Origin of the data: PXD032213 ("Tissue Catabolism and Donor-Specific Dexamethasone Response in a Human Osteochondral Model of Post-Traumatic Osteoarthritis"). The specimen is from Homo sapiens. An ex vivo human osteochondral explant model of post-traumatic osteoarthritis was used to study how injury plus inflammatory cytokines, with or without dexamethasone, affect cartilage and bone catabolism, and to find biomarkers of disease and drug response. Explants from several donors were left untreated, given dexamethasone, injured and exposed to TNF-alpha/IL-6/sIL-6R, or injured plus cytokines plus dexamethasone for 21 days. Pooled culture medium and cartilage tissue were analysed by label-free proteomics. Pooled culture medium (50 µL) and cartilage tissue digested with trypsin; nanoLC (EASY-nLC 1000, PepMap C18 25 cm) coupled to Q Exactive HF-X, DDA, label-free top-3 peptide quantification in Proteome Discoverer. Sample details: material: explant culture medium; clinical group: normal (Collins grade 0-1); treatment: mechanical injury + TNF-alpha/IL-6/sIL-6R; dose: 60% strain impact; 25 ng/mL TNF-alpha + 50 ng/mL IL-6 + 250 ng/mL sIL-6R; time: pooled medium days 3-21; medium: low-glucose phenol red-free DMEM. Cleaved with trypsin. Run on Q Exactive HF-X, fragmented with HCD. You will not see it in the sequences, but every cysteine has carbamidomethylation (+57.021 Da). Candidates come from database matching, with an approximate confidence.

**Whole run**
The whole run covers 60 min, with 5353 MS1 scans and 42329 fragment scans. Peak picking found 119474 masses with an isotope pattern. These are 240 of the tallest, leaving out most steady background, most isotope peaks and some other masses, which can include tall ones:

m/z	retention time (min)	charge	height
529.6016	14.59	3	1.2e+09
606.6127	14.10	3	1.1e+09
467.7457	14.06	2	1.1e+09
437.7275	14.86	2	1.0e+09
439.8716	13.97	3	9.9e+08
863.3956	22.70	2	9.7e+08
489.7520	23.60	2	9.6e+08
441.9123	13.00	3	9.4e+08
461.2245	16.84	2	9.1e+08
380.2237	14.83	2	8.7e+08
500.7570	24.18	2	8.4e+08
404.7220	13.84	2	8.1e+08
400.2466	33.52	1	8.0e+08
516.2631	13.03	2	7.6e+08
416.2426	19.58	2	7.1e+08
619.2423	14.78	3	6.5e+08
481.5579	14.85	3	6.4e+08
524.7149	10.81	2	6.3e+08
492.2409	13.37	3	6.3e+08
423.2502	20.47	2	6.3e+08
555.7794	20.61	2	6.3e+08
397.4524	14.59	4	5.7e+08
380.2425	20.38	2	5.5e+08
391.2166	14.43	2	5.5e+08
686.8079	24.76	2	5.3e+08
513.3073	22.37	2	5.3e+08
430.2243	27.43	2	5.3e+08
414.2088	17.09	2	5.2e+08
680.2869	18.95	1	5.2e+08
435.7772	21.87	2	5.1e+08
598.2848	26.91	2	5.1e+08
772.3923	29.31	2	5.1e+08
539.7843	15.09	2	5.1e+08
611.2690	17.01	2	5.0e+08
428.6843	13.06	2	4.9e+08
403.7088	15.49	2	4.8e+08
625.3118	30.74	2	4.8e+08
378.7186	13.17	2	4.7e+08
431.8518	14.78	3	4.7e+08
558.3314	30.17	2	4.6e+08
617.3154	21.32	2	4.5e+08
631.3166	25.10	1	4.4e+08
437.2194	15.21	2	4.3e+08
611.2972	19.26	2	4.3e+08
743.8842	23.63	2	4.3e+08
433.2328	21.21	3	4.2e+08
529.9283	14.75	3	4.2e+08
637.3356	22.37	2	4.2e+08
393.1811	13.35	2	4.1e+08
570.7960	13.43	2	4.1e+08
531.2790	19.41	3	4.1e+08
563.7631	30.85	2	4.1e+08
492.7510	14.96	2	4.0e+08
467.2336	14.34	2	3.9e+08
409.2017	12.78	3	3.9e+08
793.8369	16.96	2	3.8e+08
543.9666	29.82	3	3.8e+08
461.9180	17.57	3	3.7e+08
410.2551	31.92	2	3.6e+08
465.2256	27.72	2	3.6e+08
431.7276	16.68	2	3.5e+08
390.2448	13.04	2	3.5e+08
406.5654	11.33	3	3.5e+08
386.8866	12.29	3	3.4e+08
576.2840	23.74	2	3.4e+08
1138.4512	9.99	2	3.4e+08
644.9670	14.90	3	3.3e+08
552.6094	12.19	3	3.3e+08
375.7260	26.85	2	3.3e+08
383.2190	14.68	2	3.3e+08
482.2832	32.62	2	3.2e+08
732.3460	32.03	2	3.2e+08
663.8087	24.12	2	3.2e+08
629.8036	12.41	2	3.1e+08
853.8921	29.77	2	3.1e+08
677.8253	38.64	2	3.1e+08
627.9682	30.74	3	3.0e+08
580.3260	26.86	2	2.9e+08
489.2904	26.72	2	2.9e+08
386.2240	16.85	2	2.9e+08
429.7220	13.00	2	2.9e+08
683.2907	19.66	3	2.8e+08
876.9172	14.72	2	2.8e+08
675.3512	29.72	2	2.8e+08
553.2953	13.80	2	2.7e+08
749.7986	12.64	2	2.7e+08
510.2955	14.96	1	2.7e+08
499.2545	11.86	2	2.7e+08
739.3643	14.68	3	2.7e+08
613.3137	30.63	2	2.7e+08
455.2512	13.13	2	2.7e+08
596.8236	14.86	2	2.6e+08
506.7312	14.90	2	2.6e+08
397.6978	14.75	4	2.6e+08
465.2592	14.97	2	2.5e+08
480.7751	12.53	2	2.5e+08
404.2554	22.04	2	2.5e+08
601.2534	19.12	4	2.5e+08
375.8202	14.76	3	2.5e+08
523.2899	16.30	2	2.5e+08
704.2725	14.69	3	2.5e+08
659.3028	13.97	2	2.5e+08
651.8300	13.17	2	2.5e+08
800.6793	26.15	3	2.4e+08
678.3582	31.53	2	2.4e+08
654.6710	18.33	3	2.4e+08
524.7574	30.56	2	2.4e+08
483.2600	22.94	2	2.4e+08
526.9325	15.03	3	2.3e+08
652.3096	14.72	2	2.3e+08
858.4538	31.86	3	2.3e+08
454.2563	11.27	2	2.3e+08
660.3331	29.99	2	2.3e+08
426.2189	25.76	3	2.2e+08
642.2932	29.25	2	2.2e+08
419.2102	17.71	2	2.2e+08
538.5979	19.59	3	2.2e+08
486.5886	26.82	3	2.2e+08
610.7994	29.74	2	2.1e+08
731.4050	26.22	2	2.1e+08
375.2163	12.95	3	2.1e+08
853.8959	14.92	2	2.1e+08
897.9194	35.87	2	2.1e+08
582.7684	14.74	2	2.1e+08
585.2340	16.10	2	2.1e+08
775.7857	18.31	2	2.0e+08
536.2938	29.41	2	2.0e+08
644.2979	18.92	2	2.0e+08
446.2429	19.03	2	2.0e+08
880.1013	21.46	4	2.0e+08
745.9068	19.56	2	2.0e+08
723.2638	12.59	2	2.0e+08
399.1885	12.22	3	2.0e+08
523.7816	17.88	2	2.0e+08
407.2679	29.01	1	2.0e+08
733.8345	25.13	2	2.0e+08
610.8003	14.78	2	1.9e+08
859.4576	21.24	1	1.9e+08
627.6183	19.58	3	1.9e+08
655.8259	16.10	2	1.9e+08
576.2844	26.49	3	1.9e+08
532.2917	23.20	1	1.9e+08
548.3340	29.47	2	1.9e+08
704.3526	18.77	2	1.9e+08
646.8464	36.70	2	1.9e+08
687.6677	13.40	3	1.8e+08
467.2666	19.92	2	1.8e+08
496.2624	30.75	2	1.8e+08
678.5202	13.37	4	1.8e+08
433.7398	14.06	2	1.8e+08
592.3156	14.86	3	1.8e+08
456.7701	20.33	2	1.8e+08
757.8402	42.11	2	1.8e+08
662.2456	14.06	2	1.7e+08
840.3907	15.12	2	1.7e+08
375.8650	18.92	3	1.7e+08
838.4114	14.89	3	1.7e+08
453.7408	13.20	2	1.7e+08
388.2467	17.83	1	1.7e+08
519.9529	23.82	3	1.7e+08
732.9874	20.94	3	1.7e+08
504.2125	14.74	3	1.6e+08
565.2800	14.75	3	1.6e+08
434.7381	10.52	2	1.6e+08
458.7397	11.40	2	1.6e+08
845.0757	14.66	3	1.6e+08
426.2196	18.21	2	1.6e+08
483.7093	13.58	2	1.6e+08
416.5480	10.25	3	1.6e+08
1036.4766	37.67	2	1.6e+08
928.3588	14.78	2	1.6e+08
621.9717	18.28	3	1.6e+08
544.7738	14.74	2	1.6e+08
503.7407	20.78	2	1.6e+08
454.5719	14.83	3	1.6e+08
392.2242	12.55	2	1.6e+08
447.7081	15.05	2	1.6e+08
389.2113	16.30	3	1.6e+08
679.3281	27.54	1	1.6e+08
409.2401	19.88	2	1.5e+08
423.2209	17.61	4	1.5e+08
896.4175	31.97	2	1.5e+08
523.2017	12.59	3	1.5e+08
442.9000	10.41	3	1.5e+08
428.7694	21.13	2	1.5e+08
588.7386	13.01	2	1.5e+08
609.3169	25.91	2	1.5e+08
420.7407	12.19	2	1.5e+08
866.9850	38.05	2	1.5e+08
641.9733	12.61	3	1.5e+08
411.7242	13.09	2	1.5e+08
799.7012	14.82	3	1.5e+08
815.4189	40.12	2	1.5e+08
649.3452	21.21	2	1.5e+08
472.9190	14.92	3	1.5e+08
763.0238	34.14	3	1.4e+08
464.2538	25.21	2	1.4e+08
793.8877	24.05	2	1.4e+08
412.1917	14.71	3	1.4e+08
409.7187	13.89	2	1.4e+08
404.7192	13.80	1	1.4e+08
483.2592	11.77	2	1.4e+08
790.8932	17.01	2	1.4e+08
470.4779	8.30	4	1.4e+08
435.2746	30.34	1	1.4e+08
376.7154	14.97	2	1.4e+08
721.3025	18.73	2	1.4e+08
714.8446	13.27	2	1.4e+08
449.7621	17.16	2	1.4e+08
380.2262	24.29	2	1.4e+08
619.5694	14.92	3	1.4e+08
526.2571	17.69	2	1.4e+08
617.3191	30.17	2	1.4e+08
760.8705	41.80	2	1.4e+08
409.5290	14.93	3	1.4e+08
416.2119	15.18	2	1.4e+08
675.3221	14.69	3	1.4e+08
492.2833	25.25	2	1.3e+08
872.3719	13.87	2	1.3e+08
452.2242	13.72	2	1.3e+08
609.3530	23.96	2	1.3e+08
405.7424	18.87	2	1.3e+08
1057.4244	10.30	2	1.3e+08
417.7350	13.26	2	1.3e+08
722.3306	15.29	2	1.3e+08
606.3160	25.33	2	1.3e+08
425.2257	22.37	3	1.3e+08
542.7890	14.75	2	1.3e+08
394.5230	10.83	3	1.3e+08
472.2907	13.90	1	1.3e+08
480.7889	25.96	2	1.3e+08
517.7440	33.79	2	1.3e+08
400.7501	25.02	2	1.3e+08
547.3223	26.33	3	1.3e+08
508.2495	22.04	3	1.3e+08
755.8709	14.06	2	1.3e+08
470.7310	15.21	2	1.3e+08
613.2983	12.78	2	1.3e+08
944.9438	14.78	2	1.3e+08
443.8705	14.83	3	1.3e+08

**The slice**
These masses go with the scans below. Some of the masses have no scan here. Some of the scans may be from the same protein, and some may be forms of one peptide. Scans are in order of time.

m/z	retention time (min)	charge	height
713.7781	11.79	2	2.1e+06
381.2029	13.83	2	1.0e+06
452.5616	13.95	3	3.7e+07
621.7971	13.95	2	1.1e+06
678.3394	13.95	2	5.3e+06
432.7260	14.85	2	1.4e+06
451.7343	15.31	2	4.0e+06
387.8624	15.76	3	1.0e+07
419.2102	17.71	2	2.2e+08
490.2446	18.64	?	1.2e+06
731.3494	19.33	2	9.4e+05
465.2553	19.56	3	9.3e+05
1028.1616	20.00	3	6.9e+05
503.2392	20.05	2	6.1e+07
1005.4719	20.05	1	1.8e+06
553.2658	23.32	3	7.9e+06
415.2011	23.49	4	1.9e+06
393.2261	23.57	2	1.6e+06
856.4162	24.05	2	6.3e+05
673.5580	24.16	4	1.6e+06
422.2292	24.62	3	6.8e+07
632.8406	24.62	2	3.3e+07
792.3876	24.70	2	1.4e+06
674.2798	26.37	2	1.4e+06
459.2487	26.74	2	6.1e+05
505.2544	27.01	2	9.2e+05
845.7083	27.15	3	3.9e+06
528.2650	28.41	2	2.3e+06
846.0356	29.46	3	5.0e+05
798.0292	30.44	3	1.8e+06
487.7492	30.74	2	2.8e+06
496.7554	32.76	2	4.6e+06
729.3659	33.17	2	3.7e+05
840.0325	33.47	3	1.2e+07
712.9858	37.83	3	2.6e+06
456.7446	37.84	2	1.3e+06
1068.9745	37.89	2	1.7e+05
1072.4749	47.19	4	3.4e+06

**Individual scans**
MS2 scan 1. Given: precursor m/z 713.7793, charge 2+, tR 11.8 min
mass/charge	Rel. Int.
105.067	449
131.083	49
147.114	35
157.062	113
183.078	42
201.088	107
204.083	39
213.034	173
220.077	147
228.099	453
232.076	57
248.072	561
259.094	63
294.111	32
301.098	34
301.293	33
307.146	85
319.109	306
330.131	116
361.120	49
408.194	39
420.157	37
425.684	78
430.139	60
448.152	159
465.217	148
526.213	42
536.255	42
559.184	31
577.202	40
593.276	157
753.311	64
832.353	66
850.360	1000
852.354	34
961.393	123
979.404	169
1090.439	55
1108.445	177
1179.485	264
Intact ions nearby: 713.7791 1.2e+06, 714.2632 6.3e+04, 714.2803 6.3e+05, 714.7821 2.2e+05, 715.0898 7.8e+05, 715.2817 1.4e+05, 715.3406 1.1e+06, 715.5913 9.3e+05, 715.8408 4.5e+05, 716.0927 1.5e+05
Proposed peptides:
#1 SCAEEPCGAGTCK, probability 0.99
Source protein: Aggrecan core protein (ACAN, P16112)
Fragment matches: 850.360 = y8, 248.072 = b2, 319.109 = b3, 1179.485 = y11, 1108.445 = y10, 979.404 = y9, 448.152 = b4, 593.276 = y6, 465.217 = y4, 220.077 = a2, 961.393 = y9-H2O, 330.131 = int AEE, 201.088 = int AE, 307.146 = y2, 425.684 = y8++, 832.353 = y8-H2O, 753.311 = y7, 259.094 = int EE, 430.139 = b4-H2O, 232.076 = int CA, 1090.439 = y10-H2O, 361.120 = int CAE, 536.255 = y5, 183.078 = int AE-H2O, 577.202 = b5, 408.194 = y3, 204.083 = int CA-CO, 420.157 = a4, 147.114 = y1, 301.098 = b3-H2O, 559.184 = b5-H2O

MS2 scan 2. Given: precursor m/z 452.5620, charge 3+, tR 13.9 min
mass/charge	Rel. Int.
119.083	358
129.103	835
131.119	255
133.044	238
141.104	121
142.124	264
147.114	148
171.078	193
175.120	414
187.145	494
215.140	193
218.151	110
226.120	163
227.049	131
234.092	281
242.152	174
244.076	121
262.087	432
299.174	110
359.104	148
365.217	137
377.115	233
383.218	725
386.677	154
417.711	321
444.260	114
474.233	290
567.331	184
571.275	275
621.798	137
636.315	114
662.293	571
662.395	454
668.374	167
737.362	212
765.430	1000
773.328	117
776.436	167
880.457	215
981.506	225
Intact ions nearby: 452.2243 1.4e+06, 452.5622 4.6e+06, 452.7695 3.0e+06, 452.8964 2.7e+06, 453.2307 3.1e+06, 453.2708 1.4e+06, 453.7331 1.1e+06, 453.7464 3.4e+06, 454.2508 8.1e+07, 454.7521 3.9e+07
Proposed peptides:
#1 ITCTDPTTYKR, probability 0.99
Source protein: Aggrecan core protein (ACAN, P16112)
Fragment matches: 765.430 = y6, 383.218 = y6++, 187.145 = a2, 175.120 = y1, 571.275 = y9++, 133.044 = imm(C(cam)), 377.115 = int CTD, 981.506 = y8, 880.457 = y7, 215.140 = b2, 567.331 = y4, 668.374 = y5, 359.104 = int CTD-H2O, 621.798 = y10++

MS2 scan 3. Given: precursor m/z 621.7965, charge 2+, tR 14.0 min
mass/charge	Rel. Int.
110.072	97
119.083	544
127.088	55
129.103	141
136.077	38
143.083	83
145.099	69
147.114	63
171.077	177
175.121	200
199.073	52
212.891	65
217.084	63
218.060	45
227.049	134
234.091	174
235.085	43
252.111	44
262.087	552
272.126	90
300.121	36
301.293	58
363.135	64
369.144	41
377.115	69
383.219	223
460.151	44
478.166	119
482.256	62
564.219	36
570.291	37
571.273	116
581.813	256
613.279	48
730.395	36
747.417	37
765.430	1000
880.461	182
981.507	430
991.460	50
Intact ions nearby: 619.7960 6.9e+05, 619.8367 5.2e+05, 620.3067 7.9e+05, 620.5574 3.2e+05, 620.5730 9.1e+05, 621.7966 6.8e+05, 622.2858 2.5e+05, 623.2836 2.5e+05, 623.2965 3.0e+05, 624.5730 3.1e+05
Relative to scan 2, this peptide measures about 113.09 Da lighter. The two peak together, so the shorter may have broken off the longer in the ion source. Shared peaks include that scan's y1, y6, y6++, y7, y8 and y9++.
Proposed peptides:
#1 TCTDPTTYKR, probability 0.99
Source protein: Aggrecan core protein (ACAN, P16112)
Fragment matches: 765.430 = y6, 262.087 = b2, 981.507 = y8, 383.219 = y6++, 175.121 = y1, 880.461 = y7, 234.091 = a2, 478.166 = b4, 571.273 = y9++, 377.115 = int CTD, 363.135 = b3, 217.084 = int TD, 482.256 = y8-H2O++, 199.073 = int TD-H2O, 613.279 = precursor-NH3++, 460.151 = b4-H2O, 136.077 = imm(Y), 747.417 = y6-H2O

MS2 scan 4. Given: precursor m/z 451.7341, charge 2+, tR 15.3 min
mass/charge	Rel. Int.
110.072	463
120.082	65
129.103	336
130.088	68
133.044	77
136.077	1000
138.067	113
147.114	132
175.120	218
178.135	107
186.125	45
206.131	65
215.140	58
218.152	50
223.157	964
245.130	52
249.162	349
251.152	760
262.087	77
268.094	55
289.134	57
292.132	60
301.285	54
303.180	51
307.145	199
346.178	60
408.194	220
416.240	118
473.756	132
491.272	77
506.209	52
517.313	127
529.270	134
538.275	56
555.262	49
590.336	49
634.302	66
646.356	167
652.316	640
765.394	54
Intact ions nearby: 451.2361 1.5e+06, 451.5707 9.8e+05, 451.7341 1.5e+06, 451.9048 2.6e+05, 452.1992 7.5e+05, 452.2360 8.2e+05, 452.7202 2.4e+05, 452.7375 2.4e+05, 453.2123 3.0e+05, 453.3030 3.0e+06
Proposed peptides:
#1 HLPFTCK, probability 0.99
Source protein: Aggrecan core protein (ACAN, P16112)
Fragment matches: 223.157 = a2, 251.152 = b2, 652.316 = y5, 110.072 = imm(H), 129.103 = y1-H2O, 408.194 = y3, 307.145 = y2, 147.114 = y1, 133.044 = imm(C(cam)), 262.087 = int TC, 130.088 = y1-NH3, 634.302 = y5-H2O, 120.082 = imm(F), 346.178 = int PFT, 289.134 = y2-H2O, 765.394 = y6, 506.209 = int PFTC, 245.130 = int PF, 555.262 = y4

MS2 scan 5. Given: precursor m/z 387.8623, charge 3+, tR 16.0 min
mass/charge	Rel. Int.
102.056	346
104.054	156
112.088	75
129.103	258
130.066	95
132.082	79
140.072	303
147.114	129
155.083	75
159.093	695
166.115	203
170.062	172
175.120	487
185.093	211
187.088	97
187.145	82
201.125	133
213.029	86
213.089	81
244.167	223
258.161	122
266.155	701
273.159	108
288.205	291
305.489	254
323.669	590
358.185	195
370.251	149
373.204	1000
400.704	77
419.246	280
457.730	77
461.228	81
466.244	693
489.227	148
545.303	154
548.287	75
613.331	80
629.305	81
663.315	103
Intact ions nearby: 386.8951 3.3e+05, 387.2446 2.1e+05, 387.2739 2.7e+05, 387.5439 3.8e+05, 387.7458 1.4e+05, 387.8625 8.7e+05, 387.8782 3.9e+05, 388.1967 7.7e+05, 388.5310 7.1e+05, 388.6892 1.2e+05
Proposed peptides:
#1 ETWVDAERR, probability 0.99
Source protein: Aggrecan core protein (ACAN, P16112)
Fragment matches: 373.204 = y6++, 266.155 = y4++, 159.093 = imm(W), 466.244 = y7++, 323.669 = y5++, 175.120 = y1, 102.056 = a1, 166.115 = y2++, 213.089 = b2-H2O, 629.305 = y5-NH3, 457.730 = y7-NH3++, 112.088 = imm(R-NH3)
Further peaks fit a co-eluting peptide: KQLQDEMLR (3+, m/z 387.54): 288.205 = y2, 419.246 = y3, 548.287 = y4, 613.331 = b5, 663.315 = y5

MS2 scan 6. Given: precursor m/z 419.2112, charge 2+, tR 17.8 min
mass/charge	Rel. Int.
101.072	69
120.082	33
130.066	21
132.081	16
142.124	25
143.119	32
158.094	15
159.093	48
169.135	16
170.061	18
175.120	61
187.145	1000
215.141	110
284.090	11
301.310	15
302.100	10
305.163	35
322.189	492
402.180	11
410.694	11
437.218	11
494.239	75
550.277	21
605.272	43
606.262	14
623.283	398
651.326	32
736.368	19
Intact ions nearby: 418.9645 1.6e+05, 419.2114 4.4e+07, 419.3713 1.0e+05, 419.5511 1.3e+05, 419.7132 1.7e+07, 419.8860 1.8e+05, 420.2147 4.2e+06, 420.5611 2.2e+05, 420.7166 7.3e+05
Proposed peptides:
#1 TIEGDFR, probability 0.99
Source protein: Aggrecan core protein (ACAN, P16112)
Fragment matches: 187.145 = a2, 322.189 = y2, 623.283 = y5, 215.141 = b2, 494.239 = y4, 175.120 = y1, 605.272 = y5-H2O, 305.163 = y2-NH3, 120.082 = imm(F), 736.368 = y6, 158.094 = y1-NH3, 606.262 = y5-NH3, 437.218 = y3, 410.694 = precursor-NH3++, 284.090 = int EGD-H2O, 302.100 = int EGD

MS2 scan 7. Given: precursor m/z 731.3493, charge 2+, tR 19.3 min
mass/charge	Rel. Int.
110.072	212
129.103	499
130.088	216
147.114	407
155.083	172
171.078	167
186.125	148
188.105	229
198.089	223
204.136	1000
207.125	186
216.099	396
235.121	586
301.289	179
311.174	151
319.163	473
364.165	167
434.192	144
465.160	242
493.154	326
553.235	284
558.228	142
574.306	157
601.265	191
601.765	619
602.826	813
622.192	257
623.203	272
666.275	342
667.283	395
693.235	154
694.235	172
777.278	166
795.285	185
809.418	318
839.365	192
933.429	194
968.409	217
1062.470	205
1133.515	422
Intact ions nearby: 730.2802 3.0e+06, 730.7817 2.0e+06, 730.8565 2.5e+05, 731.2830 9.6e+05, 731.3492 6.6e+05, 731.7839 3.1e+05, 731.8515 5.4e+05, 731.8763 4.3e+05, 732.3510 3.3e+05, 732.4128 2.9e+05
Proposed peptides:
#1 NTIAECQACGPLK, probability 0.99
Source protein: Thrombospondin-4 (THBS4, P35443)
Fragment matches: 129.103 = y1-H2O, 1133.515 = y10, 147.114 = y1, 216.099 = b2, 188.105 = a2, 198.089 = b2-H2O, 130.088 = y1-NH3, 1062.470 = y9, 933.429 = y8, 574.306 = y5, 311.174 = b3-H2O

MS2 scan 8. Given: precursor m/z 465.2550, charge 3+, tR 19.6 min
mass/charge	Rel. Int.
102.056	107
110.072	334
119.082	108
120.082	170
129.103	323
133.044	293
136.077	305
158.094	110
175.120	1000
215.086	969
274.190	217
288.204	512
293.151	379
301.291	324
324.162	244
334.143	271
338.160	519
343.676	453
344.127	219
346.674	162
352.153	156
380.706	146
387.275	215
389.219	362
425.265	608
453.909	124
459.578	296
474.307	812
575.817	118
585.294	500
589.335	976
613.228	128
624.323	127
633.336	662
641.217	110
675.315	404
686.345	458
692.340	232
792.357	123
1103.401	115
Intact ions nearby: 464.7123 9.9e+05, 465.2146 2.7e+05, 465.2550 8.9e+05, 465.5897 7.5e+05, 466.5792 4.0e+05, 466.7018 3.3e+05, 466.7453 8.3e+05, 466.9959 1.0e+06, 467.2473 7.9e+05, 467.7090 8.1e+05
Proposed peptides:
#1 KDRYEIN(+0.98)SLVR, probability 0.99
Source protein: Aggrecan core protein (ACAN, P16112)
Fragment matches: 175.120 = y1, 589.335 = y5, 474.307 = y4, 633.336 = y10++, 338.160 = b5-NH3++, 675.315 = b5-NH3, 136.077 = imm(Y), 459.578 = precursor-NH3+++, 692.340 = b5, 274.190 = y2, 387.275 = y3, 346.674 = b5++, 624.323 = y10-H2O++, 575.817 = y9++, 158.094 = y1-NH3, 102.056 = imm(E)

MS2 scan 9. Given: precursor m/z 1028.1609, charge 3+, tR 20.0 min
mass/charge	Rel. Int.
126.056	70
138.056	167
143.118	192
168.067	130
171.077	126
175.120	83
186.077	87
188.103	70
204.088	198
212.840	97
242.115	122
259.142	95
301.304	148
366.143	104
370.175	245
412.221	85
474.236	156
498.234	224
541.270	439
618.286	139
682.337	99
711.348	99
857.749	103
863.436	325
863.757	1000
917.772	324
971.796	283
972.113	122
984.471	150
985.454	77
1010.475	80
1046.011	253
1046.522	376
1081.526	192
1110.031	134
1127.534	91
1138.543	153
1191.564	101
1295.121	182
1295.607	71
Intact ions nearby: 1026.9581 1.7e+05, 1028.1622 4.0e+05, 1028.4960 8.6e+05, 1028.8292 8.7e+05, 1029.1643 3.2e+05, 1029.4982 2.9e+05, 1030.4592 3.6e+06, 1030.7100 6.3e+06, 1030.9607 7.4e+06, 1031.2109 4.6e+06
Proposed peptides: unidentified

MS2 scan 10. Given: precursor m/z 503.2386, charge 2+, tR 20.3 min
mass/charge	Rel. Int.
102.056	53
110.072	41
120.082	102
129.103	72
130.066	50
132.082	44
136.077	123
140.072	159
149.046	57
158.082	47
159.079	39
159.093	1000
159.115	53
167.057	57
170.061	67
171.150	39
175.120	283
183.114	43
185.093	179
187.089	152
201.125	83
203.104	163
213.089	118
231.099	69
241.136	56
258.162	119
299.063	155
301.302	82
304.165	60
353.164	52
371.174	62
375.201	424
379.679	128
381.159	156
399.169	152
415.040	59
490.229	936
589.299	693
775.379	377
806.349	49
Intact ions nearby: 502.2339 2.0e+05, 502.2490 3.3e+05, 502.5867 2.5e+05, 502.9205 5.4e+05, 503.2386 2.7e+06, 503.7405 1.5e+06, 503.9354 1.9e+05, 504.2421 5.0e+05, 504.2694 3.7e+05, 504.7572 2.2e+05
Proposed peptides:
#1 ETWVDAER, probability 0.99
Source protein: Aggrecan core protein (ACAN, P16112)
Fragment matches: 159.093 = imm(W), 490.229 = y4, 589.299 = y5, 375.201 = y3, 775.379 = y6, 175.120 = y1, 203.104 = a2, 399.169 = b3-H2O, 379.679 = y6-NH3++, 213.089 = b2-H2O, 231.099 = b2, 304.165 = y2, 102.056 = a1

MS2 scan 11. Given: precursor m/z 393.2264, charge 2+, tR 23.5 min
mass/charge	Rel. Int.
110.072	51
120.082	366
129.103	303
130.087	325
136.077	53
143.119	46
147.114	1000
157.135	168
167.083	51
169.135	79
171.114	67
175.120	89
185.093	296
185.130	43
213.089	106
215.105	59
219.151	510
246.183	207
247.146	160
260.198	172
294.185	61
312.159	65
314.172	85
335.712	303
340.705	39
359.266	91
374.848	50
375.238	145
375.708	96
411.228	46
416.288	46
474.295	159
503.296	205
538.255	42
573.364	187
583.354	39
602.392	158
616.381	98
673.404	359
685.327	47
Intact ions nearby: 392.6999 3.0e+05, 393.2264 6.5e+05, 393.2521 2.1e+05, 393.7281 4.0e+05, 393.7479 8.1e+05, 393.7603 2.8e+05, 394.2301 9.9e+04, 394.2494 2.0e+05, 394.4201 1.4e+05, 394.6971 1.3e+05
Proposed peptides:
#1 VPDVDIK, probability 0.60
Source protein: Neuroblast differentiation-associated protein AHNAK (AHNAK, Q09666) (or a close relative), if the peptide is right
Fragment matches: 147.114 = y1, 130.087 = y1-NH3, 129.103 = y1-H2O, 260.198 = y2, 474.295 = y4, 169.135 = a2, 312.159 = b3, 411.228 = b4

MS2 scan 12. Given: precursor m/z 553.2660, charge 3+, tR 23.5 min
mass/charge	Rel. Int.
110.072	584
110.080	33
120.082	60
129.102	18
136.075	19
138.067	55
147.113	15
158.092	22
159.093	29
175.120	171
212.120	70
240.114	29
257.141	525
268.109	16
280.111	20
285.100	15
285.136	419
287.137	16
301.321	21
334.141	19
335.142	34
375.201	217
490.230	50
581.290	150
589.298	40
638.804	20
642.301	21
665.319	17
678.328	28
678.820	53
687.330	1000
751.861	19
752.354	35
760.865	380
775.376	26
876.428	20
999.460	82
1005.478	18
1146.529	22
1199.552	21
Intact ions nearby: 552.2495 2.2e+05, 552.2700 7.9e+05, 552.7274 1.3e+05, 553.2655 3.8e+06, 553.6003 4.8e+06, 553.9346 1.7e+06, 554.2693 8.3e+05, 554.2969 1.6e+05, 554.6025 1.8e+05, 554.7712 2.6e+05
Against scan 10, this peptide measures about 652.31 Da heavier. The peaks in common include scan 10's y1, y3, y4, y5 and y6.
Proposed peptides:
#1 HFPDRETWVDAER, probability 0.99
Source protein: Aggrecan core protein (ACAN, P16112)
Fragment matches: 687.330 = y11++, 110.072 = imm(H), 257.141 = a2, 285.136 = b2, 760.865 = y12++, 375.201 = y3, 175.120 = y1, 581.290 = y9++, 120.082 = imm(F), 678.820 = y11-NH3++, 490.230 = y4, 589.298 = y5, 752.354 = y12-NH3++, 159.093 = imm(W), 678.328 = y11-H2O++, 775.376 = y6, 158.092 = y1-NH3, 642.301 = b10++, 876.428 = y7, 638.804 = y10++, 751.861 = y12-H2O++, 1005.478 = y8, 287.137 = y2-NH3

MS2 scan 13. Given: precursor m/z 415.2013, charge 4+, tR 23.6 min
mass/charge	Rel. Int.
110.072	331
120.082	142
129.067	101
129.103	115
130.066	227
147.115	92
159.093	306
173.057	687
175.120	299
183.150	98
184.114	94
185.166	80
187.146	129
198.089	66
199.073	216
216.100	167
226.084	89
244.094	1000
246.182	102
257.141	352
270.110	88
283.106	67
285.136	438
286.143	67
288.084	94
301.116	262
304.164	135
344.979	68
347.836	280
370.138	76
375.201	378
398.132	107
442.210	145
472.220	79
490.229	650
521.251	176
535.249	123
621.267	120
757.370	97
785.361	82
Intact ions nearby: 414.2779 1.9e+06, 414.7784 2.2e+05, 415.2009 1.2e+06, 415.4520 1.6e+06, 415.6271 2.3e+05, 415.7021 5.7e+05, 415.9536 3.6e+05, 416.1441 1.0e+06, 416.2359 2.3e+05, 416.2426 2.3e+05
The same neutral mass as scan 12, in a different charge state and at about the same time. Recurring here: scan 12's b2, y1, y3 and y4.
Proposed peptides:
#1 HFPDRETWVDAER, probability 0.99
Source protein: Aggrecan core protein (ACAN, P16112)
Fragment matches: 490.229 = y4, 285.136 = b2, 375.201 = y3, 257.141 = a2, 110.072 = imm(H), 159.093 = imm(W), 175.120 = y1, 442.210 = b7++, 120.082 = imm(F), 304.164 = y2, 535.249 = b8++, 757.370 = y6-H2O, 785.361 = int PDRETW, 472.220 = y4-H2O, 286.143 = int VDA

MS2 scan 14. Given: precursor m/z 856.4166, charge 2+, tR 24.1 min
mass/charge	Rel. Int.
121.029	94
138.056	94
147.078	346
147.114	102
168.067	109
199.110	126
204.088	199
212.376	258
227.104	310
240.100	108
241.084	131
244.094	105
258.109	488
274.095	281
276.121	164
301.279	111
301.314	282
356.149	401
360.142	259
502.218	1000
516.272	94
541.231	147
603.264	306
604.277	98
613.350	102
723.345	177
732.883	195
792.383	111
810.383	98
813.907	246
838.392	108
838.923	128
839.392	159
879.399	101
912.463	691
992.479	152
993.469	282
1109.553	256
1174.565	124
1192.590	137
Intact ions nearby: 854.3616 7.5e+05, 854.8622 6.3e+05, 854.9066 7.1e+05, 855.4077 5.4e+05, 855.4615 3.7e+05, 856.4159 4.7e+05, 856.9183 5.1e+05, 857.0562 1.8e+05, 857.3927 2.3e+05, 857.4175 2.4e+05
Proposed peptides:
#1 EQQSHLSSIVTPEEQ, probability 0.99
Source protein: Aggrecan core protein (ACAN, P16112)
Fragment matches: 502.218 = y4, 258.109 = b2, 356.149 = int PEE, 147.078 = y1, 227.104 = int PE, 603.264 = y5, 993.469 = b9-NH3, 1109.553 = b10, 723.345 = b6, 276.121 = y2, 992.479 = b9-H2O, 1192.590 = b11-H2O, 241.084 = b2-NH3, 199.110 = int TP, 240.100 = b2-H2O, 879.399 = b8-H2O, 810.383 = b7

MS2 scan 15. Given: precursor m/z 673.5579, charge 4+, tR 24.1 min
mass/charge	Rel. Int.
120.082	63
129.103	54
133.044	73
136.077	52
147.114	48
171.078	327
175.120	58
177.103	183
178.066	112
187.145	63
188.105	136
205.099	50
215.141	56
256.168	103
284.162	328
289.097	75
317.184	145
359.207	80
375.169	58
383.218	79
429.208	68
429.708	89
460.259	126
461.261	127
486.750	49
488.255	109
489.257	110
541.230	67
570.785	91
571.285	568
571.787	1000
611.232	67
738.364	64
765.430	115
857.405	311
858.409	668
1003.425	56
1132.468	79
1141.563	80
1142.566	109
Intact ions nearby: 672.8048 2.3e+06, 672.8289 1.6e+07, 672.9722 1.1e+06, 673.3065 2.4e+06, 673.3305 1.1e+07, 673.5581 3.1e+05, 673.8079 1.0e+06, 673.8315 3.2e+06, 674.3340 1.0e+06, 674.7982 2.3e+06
Compared with scan 2, this peptide measures about 1335.54 Da heavier. The peaks in common include scan 2's y1, y6 and y6++.
Proposed peptides:
#1 CQPSGHWEEPQITCTDPTTYKR, probability 0.60
Source protein: Aggrecan core protein (ACAN, P16112), if the peptide is right
Fragment matches: 284.162 = y4++, 765.430 = y6, 383.218 = y6++, 289.097 = b2, 133.044 = a1, 175.120 = y1, 1003.425 = b17-H2O++, 136.077 = imm(Y)

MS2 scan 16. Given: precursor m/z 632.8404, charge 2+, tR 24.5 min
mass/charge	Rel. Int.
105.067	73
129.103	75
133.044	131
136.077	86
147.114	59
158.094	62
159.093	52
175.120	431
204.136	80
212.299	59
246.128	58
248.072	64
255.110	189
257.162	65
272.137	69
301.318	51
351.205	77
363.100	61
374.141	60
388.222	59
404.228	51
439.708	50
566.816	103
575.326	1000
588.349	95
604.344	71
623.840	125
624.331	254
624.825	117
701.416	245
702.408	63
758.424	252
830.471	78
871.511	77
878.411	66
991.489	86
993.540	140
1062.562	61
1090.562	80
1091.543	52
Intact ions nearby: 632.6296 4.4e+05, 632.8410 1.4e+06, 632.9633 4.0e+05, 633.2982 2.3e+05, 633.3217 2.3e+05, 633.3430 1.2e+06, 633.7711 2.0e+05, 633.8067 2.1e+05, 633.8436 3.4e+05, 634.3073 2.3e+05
Proposed peptides:
#1 DRYEINSLVR, probability 0.99
Source protein: Aggrecan core protein (ACAN, P16112)
Fragment matches: 575.326 = y9++, 175.120 = y1, 624.331 = precursor-NH3++, 255.110 = b2-NH3, 993.540 = y8, 623.840 = precursor-H2O++, 566.816 = y9-NH3++, 588.349 = y5, 136.077 = imm(Y), 991.489 = b8, 1090.562 = b9, 830.471 = y7, 272.137 = b2, 878.411 = b7, 257.162 = y2-NH3, 158.094 = y1-NH3, 1062.562 = a9, 439.708 = b7++

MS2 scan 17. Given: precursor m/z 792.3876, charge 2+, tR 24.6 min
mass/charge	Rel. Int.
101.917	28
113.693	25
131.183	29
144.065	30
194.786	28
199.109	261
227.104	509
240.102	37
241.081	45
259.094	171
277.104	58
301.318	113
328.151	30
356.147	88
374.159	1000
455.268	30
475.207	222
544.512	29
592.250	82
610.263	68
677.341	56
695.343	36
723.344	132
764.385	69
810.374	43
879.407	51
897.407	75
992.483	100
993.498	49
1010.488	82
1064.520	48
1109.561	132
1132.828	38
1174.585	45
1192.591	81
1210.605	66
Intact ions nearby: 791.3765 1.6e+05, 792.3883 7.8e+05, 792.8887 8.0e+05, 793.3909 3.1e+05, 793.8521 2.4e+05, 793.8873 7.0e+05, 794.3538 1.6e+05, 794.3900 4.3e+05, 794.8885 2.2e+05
Relative to scan 14, the neutral mass is about 128.06 Da lighter. Recurring here: scan 14's b6, b7 and b10. Moved by the same mass: that scan's y4 to 374.159 (y3 here), y5 to 475.207 (y4 here).
Proposed peptides:
#1 EQQSHLSSIVTPEE, probability 0.99
Source protein: Aggrecan core protein (ACAN, P16112)
Fragment matches: 374.159 = y3, 227.104 = int PE, 199.109 = int TP, 475.207 = y4, 259.094 = y2-H2O, 1109.561 = b10, 723.344 = b6, 992.483 = b9-H2O, 356.147 = y3-H2O, 592.250 = b5-H2O, 1010.488 = b9, 1192.591 = b11-H2O, 897.407 = b8, 610.263 = b5, 1210.605 = b11, 277.104 = y2, 879.407 = b8-H2O, 241.081 = b2-NH3, 810.374 = b7, 240.102 = b2-H2O, 328.151 = int TPE

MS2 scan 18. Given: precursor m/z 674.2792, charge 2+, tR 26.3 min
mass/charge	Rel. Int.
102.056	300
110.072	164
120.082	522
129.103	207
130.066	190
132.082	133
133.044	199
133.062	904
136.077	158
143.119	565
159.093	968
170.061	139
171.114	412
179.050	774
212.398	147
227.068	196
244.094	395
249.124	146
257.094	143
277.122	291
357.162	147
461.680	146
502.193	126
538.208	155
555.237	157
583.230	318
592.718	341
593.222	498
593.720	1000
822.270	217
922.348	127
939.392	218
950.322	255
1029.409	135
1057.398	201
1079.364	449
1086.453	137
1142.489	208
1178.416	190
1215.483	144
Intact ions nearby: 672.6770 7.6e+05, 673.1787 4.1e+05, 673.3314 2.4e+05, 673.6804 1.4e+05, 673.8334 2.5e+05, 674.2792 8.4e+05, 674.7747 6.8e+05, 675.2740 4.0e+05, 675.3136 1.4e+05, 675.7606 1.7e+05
Proposed peptides:
#1 WSDGHPMQFEN, probability 0.85
Source protein: Aggrecan core protein (ACAN, P16112)
Fragment matches: 159.093 = imm(W), 133.062 = y1, 120.082 = imm(F), 244.094 = y2-H2O, 583.230 = b5, 102.056 = imm(E), 939.392 = b8, 110.072 = imm(H), 555.237 = a5, 357.162 = int PMQ, 461.680 = b8-NH3++, 1086.453 = b9

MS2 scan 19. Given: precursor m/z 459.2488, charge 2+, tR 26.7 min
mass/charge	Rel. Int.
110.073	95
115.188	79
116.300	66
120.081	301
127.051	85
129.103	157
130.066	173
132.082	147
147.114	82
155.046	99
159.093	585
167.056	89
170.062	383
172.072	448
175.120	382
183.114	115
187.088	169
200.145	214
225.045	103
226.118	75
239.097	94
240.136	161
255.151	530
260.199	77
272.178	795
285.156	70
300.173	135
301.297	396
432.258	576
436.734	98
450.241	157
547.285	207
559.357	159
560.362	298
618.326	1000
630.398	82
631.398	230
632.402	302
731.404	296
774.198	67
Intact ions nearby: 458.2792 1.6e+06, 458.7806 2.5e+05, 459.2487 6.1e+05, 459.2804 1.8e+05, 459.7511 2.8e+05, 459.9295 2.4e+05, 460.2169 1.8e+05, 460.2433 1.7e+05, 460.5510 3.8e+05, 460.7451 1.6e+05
Proposed peptides:
#1 WLADGSLR, probability 0.99
Source protein: Aggrecan core protein (ACAN, P16112)
Fragment matches: 618.326 = y6, 272.178 = a2, 159.093 = imm(W), 432.258 = y4, 175.120 = y1, 731.404 = y7, 547.285 = y5, 450.241 = precursor-H2O++, 300.173 = b2

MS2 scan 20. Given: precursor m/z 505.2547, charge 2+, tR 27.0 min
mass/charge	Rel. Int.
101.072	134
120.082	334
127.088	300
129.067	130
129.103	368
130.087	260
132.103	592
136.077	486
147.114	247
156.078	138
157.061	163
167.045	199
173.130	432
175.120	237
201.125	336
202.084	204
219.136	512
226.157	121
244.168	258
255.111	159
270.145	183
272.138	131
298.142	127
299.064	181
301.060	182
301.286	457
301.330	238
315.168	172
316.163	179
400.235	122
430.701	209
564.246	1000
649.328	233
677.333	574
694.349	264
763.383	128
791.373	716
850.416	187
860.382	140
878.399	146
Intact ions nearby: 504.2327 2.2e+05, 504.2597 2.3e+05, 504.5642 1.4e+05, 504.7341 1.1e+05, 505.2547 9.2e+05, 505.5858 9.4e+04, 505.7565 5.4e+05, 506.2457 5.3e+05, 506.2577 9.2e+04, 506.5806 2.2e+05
Proposed peptides:
#1 DRYEINSL, probability 0.98
Source protein: Aggrecan core protein (ACAN, P16112)
Fragment matches: 564.246 = b4, 791.373 = b6, 132.103 = y1, 677.333 = b5, 219.136 = y2, 136.077 = imm(Y), 201.125 = y2-H2O, 430.701 = b7-H2O++, 202.084 = int NS, 850.416 = a7, 315.168 = y3-H2O, 255.111 = b2-NH3, 878.399 = b7, 272.138 = b2, 763.383 = a6

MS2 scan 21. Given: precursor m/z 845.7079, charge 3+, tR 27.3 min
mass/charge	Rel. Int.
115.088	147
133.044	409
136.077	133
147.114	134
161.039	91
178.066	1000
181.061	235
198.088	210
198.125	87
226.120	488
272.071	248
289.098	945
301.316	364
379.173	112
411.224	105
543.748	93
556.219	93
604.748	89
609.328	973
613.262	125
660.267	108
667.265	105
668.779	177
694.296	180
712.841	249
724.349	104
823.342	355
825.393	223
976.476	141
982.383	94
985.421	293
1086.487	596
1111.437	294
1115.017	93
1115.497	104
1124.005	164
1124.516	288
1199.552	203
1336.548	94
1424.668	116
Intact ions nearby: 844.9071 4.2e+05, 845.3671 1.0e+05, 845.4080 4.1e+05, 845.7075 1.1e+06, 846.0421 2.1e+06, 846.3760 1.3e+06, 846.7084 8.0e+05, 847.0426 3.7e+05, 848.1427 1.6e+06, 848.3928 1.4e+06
Proposed peptides:
#1 CQPSGHWEEPQITCTDPTTYK, probability 0.99
Source protein: Aggrecan core protein (ACAN, P16112)
Fragment matches: 609.328 = y5, 289.098 = b2, 1086.487 = y9, 226.120 = int QP, 133.044 = a1, 1111.437 = b9, 985.421 = y8, 1124.516 = y19++ isotope, 712.841 = y12++, 272.071 = b2-NH3, 825.393 = y7, 1199.552 = y10, 694.296 = int PSGHWE, 668.779 = b11++, 1124.005 = y19++, 147.114 = y1, 136.077 = imm(Y), 1424.668 = y12, 379.173 = int PSGH, 660.267 = b11-NH3++, 411.224 = y3, 667.265 = b6, 1115.497 = y19-NH3++, 724.349 = y6, 982.383 = b8, 1336.548 = b11, 556.219 = b9++, 1115.017 = y19-H2O++, 543.748 = y9++, 604.748 = b10++, 198.125 = int QP-CO

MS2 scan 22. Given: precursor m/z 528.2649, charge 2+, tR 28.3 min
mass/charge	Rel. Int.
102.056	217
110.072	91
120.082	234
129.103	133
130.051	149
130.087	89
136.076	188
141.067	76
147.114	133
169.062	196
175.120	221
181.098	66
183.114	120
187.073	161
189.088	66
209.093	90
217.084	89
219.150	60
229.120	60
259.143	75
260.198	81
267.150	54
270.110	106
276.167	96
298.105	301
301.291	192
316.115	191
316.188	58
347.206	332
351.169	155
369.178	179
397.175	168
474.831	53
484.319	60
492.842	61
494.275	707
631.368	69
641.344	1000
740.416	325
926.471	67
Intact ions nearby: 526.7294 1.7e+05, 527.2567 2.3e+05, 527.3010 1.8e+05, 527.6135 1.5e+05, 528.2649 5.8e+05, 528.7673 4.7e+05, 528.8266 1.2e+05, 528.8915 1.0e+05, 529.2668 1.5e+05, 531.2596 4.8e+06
Proposed peptides:
#1 EGEVFFATR, probability 0.99
Source protein: Aggrecan core protein (ACAN, P16112)
Fragment matches: 641.344 = y5, 494.275 = y4, 347.206 = y3, 740.416 = y6, 298.105 = b3-H2O, 120.082 = imm(F), 175.120 = y1, 102.056 = a1, 169.062 = b2-H2O, 316.115 = b3, 397.175 = b4-H2O, 187.073 = b2, 276.167 = y2, 259.143 = y2-NH3, 926.471 = y8, 229.120 = int EV

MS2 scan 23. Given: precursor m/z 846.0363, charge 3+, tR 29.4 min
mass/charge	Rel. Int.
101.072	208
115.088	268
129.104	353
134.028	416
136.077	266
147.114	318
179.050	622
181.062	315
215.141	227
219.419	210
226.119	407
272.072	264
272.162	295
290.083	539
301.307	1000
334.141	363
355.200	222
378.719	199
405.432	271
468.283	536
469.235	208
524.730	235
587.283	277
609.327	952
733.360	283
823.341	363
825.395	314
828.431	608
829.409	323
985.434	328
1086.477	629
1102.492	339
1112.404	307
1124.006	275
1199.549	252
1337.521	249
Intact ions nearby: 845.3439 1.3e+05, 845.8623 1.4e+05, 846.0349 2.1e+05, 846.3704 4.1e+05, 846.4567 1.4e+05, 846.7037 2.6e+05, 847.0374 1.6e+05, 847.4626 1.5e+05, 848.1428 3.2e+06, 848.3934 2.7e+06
Relative to scan 21, the neutral mass is about 0.99 Da heavier. The peaks in common include scan 21's y1, y5, y7, y8, y9, y10 and y19++. Moved by the same mass: that scan's b2 to 290.083, b9 to 1112.404, b11 to 1337.521.
Proposed peptides:
#1 CQ(+0.98)PSGHWEEPQITCTDPTTYK, probability 0.90
Source protein: Aggrecan core protein (ACAN, P16112)
Fragment matches: 609.327 = y5, 1086.477 = y9, 290.083 = b2, 129.104 = y1-H2O, 985.434 = y8, 147.114 = y1, 825.395 = y7, 1112.404 = b9, 1124.006 = y19++, 136.077 = imm(Y), 272.072 = b2-H2O, 1199.549 = y10, 1337.521 = b11, 101.072 = imm(Q)

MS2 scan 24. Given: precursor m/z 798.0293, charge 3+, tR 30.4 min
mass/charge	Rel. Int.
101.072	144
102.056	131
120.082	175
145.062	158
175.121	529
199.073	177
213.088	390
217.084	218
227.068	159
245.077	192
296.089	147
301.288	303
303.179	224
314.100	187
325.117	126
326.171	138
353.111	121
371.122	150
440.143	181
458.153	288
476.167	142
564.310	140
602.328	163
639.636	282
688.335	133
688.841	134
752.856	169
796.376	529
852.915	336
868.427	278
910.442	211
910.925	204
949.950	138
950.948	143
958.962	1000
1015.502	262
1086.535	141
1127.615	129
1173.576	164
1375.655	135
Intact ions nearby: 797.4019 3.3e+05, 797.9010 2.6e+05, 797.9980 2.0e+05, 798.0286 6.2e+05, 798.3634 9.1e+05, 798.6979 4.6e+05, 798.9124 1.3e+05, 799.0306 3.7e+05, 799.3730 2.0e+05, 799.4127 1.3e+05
Proposed peptides:
#1 EDSGSPDLSETTSAFHEANLER, probability 0.99
Source protein: Aggrecan core protein (ACAN, P16112)
Fragment matches: 958.962 = y17++, 796.376 = y14++, 175.121 = y1, 213.088 = int PD, 852.915 = y15++, 458.153 = b5-H2O, 868.427 = y7, 1015.502 = y8, 217.084 = a2, 910.442 = y16++, 245.077 = b2, 314.100 = b3-H2O, 120.082 = imm(F), 752.856 = y13++, 1173.576 = y10, 602.328 = y5, 227.068 = b2-H2O, 145.062 = int SG, 371.122 = b4-H2O, 476.167 = b5, 1086.535 = y9, 326.171 = int PDL, 949.950 = y17-H2O++, 1375.655 = y12, 688.841 = y12++ isotope, 688.335 = y12++, 102.056 = a1

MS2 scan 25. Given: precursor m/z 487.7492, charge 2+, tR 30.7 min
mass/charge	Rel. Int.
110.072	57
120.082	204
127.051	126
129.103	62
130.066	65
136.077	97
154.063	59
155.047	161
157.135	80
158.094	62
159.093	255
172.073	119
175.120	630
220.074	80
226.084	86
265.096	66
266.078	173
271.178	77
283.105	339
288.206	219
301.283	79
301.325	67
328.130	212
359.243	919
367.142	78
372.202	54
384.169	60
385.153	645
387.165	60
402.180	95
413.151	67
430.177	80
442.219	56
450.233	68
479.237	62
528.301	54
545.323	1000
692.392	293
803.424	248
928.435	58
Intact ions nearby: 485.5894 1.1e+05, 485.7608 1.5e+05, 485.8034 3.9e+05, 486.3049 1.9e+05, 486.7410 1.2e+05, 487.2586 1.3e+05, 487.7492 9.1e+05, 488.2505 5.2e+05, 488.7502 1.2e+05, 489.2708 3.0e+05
Proposed peptides:
#1 GNE(-18.01)FWAIR, probability 0.90
Source protein: Stromelysin-2 (MMP10, P09238)
Fragment matches: 545.323 = y4, 359.243 = y3, 175.120 = y1, 283.105 = b3, 692.392 = y5, 159.093 = imm(W), 803.424 = y6, 288.206 = y2, 120.082 = imm(F), 266.078 = b3-NH3, 155.047 = b2-NH3, 172.073 = b2, 402.180 = a4, 226.084 = int NE(-18.01), 430.177 = b4, 271.178 = y2-NH3, 450.233 = y7-H2O++, 413.151 = b4-NH3, 265.096 = b3-H2O, 479.237 = precursor-NH3++, 158.094 = y1-NH3, 154.063 = b2-H2O, 528.301 = y4-NH3

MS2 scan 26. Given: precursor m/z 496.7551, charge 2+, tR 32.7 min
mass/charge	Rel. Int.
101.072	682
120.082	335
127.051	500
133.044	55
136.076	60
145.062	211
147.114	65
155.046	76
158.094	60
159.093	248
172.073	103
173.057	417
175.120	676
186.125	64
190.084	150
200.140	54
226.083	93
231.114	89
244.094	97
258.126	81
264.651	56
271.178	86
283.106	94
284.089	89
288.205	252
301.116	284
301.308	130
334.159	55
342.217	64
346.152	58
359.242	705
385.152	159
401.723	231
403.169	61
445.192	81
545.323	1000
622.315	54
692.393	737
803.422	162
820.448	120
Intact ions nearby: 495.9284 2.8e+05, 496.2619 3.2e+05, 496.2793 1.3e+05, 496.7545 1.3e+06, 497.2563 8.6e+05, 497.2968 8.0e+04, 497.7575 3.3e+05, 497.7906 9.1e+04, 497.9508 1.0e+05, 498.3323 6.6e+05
Compared with scan 25, the neutral mass is about 18.01 Da heavier. Recurring here: that scan's b2, y1, y2, y3, y4 and y5. Moved by the same mass: scan 25's b3 to 301.116.
Proposed peptides:
#1 GNEFWAIR, probability 0.99
Source protein: Stromelysin-2 (MMP10, P09238)
Fragment matches: 545.323 = y4, 692.393 = y5, 359.242 = y3, 175.120 = y1, 120.082 = imm(F), 301.116 = b3, 288.205 = y2, 159.093 = imm(W), 803.422 = y6-H2O, 172.073 = b2, 244.094 = int NE, 283.106 = b3-H2O, 226.083 = int NE-H2O, 284.089 = b3-NH3, 271.178 = y2-NH3, 258.126 = int WA, 155.046 = b2-NH3, 342.217 = y3-NH3, 158.094 = y1-NH3, 264.651 = y4-NH3++, 334.159 = int FW

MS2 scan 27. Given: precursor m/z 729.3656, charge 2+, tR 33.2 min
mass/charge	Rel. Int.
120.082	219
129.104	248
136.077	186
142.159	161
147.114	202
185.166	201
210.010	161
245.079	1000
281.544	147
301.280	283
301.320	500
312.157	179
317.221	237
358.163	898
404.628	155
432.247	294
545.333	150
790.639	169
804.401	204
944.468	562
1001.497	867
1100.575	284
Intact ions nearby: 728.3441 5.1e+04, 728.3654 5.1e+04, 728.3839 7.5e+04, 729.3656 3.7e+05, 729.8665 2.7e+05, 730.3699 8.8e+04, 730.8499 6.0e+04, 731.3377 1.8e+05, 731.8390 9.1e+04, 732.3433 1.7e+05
Proposed peptides:
#1 EDLVGSAS(-18.01)GDLDLGK, probability 0.30
#2 EDLVGSASGD(-18.01)LDLGK, probability 0.30
#3 EDLVGS(-18.01)ASGDLDLGK, probability 0.25
The doubt is over which residue is modified.
Source protein: Aggrecan core protein (ACAN, P16112)
Fragment matches (top candidate): 245.079 = b2, 358.163 = b3, 1001.497 = y11, 944.468 = y10, 432.247 = y4, 1100.575 = y12, 129.104 = y1-H2O, 317.221 = y3, 147.114 = y1, 545.333 = y5

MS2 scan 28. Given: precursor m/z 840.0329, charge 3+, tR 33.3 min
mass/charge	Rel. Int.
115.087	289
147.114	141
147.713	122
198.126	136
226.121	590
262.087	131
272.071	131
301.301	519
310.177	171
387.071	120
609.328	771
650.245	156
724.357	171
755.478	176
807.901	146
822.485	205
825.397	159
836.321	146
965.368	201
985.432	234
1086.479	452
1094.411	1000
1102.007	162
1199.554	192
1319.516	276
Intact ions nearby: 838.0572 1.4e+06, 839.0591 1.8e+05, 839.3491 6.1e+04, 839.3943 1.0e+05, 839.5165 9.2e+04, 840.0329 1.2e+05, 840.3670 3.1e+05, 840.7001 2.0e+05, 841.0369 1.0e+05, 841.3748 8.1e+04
Against scan 21, the neutral mass is about 17.02 Da lighter. The peaks in common include that scan's y1, y5, y6, y7, y8, y9 and y10. Shifted by that mass: scan 21's b2 to 272.071, b6 to 650.245, b8 to 965.368, b9 to 1094.411, b11 to 1319.516.
Proposed peptides:
#1 CQ(-17.03)PSGHWEEPQITCTDPTTYK, probability 0.75
Source protein: Aggrecan core protein (ACAN, P16112), if the peptide is right
Fragment matches: 1094.411 = b9, 609.328 = y5, 226.121 = int PQ, 1086.479 = y9, 1319.516 = b11, 985.432 = y8, 965.368 = b8, 1199.554 = y10, 310.177 = y2, 724.357 = y6, 825.397 = y7, 650.245 = b6, 836.321 = b7, 147.114 = y1, 198.126 = int PQ-CO, 272.071 = b2, 262.087 = int TC

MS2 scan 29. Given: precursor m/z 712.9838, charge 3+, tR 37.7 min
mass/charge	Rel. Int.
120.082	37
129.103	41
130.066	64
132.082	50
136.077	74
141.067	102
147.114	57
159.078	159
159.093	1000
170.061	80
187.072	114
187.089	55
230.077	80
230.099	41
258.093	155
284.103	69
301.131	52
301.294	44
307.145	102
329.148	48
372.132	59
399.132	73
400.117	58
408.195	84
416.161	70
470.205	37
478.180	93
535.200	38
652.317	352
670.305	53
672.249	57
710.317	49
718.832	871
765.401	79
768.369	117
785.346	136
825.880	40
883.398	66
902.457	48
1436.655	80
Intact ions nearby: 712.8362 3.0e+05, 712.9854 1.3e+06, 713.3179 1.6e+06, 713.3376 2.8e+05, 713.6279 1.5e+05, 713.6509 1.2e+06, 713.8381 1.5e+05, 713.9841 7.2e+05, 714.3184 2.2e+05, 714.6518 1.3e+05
Compared with scan 4, this peptide measures about 1234.48 Da heavier. Recurring here: scan 4's y1, y2, y3, y5 and y6.
Proposed peptides:
#1 GEWNDVPCNYHLPFTCK, probability 0.99
Source protein: Aggrecan core protein (ACAN, P16112)
Fragment matches: 159.093 = imm(W), 718.832 = y11++, 652.317 = y5, 159.078 = a2, 258.093 = int PC, 785.346 = int PCNYHL, 768.369 = y12++, 187.072 = b2, 307.145 = y2, 408.195 = y3, 230.077 = int ND, 1436.655 = y11, 765.401 = y6, 136.077 = imm(Y), 416.161 = int WND, 147.114 = y1, 670.305 = y10++, 301.131 = int WN, 710.317 = y11-NH3++, 329.148 = int NDV, 902.457 = y7, 129.103 = y1-H2O, 230.099 = int PC-CO, 825.880 = y13++, 535.200 = int PCNY, 120.082 = imm(F)

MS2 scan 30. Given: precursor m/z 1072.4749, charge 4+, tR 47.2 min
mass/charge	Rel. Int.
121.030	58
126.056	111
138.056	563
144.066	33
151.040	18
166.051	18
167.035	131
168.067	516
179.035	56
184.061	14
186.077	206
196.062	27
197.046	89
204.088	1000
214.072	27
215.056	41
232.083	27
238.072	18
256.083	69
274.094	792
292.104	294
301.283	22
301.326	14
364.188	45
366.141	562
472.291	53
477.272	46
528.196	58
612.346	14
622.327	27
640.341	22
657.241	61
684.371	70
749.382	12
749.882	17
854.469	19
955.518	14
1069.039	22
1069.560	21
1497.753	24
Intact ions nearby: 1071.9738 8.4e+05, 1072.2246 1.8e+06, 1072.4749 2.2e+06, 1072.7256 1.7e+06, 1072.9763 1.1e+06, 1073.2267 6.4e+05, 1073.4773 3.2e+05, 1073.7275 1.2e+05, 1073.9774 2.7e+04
Proposed peptides: no confident match

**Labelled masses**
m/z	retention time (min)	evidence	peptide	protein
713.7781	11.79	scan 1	SCAEEPCGAGTCK	ACAN
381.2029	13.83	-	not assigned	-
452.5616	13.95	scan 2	ITCTDPTTYKR	ACAN
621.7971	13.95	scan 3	TCTDPTTYKR	ACAN
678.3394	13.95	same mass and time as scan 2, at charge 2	ITCTDPTTYKR	ACAN
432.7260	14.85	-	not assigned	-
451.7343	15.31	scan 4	HLPFTCK	ACAN
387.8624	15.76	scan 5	ETWVDAERR	ACAN
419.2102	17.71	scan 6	TIEGDFR	ACAN
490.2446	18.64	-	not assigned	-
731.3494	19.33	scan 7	NTIAECQACGPLK	THBS4
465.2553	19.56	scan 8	KDRYEIN(+0.98)SLVR	ACAN
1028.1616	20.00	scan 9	not assigned	-
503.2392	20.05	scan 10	ETWVDAER	ACAN
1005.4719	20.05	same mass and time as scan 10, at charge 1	ETWVDAER	ACAN
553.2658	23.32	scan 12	HFPDRETWVDAER	ACAN
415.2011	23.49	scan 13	HFPDRETWVDAER	ACAN
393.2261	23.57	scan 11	VPDVDIK (uncertain)	AHNAK (or a close relative), if the peptide is right
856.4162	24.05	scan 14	EQQSHLSSIVTPEEQ	ACAN
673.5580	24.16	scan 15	CQPSGHWEEPQITCTDPTTYKR (uncertain)	ACAN, if the peptide is right
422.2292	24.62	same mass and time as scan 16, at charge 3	DRYEINSLVR	ACAN
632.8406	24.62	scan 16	DRYEINSLVR	ACAN
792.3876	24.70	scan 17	EQQSHLSSIVTPEE	ACAN
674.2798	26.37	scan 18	WSDGHPMQFEN	ACAN
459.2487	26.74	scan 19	WLADGSLR	ACAN
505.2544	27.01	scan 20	DRYEINSL	ACAN
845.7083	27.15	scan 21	CQPSGHWEEPQITCTDPTTYK	ACAN
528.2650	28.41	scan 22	EGEVFFATR	ACAN
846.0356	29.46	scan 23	CQ(+0.98)PSGHWEEPQITCTDPTTYK	ACAN
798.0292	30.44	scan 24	EDSGSPDLSETTSAFHEANLER	ACAN
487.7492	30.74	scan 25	GNE(-18.01)FWAIR	MMP10
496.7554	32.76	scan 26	GNEFWAIR	MMP10
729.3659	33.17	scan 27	EDLVGSAS(-18.01)GDLDLGK (site uncertain)	ACAN
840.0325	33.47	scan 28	CQ(-17.03)PSGHWEEPQITCTDPTTYK (uncertain)	ACAN, if the peptide is right
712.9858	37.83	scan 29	GEWNDVPCNYHLPFTCK	ACAN
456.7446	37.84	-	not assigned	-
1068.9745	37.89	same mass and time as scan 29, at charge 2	GEWNDVPCNYHLPFTCK	ACAN
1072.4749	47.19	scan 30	not assigned	-

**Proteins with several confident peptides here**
- Scans 1, 2, 3, 4, 5, 6, 8, 10, 12, 13, 14, 16, 17, 18, 19, 20, 21, 22, 23, 24, 27 and 29: 20 peptides of Aggrecan core protein (ACAN, P16112). These scans cover residues 577-585, 626-633, 1594-1608, 2122-2143, 2282-2294, 2334-2347, 2350-2364, 2383-2400, 2425-2441, 2463-2473 and 2490-2511 of its 2530 residues. Scans 15 and 28 may belong here too.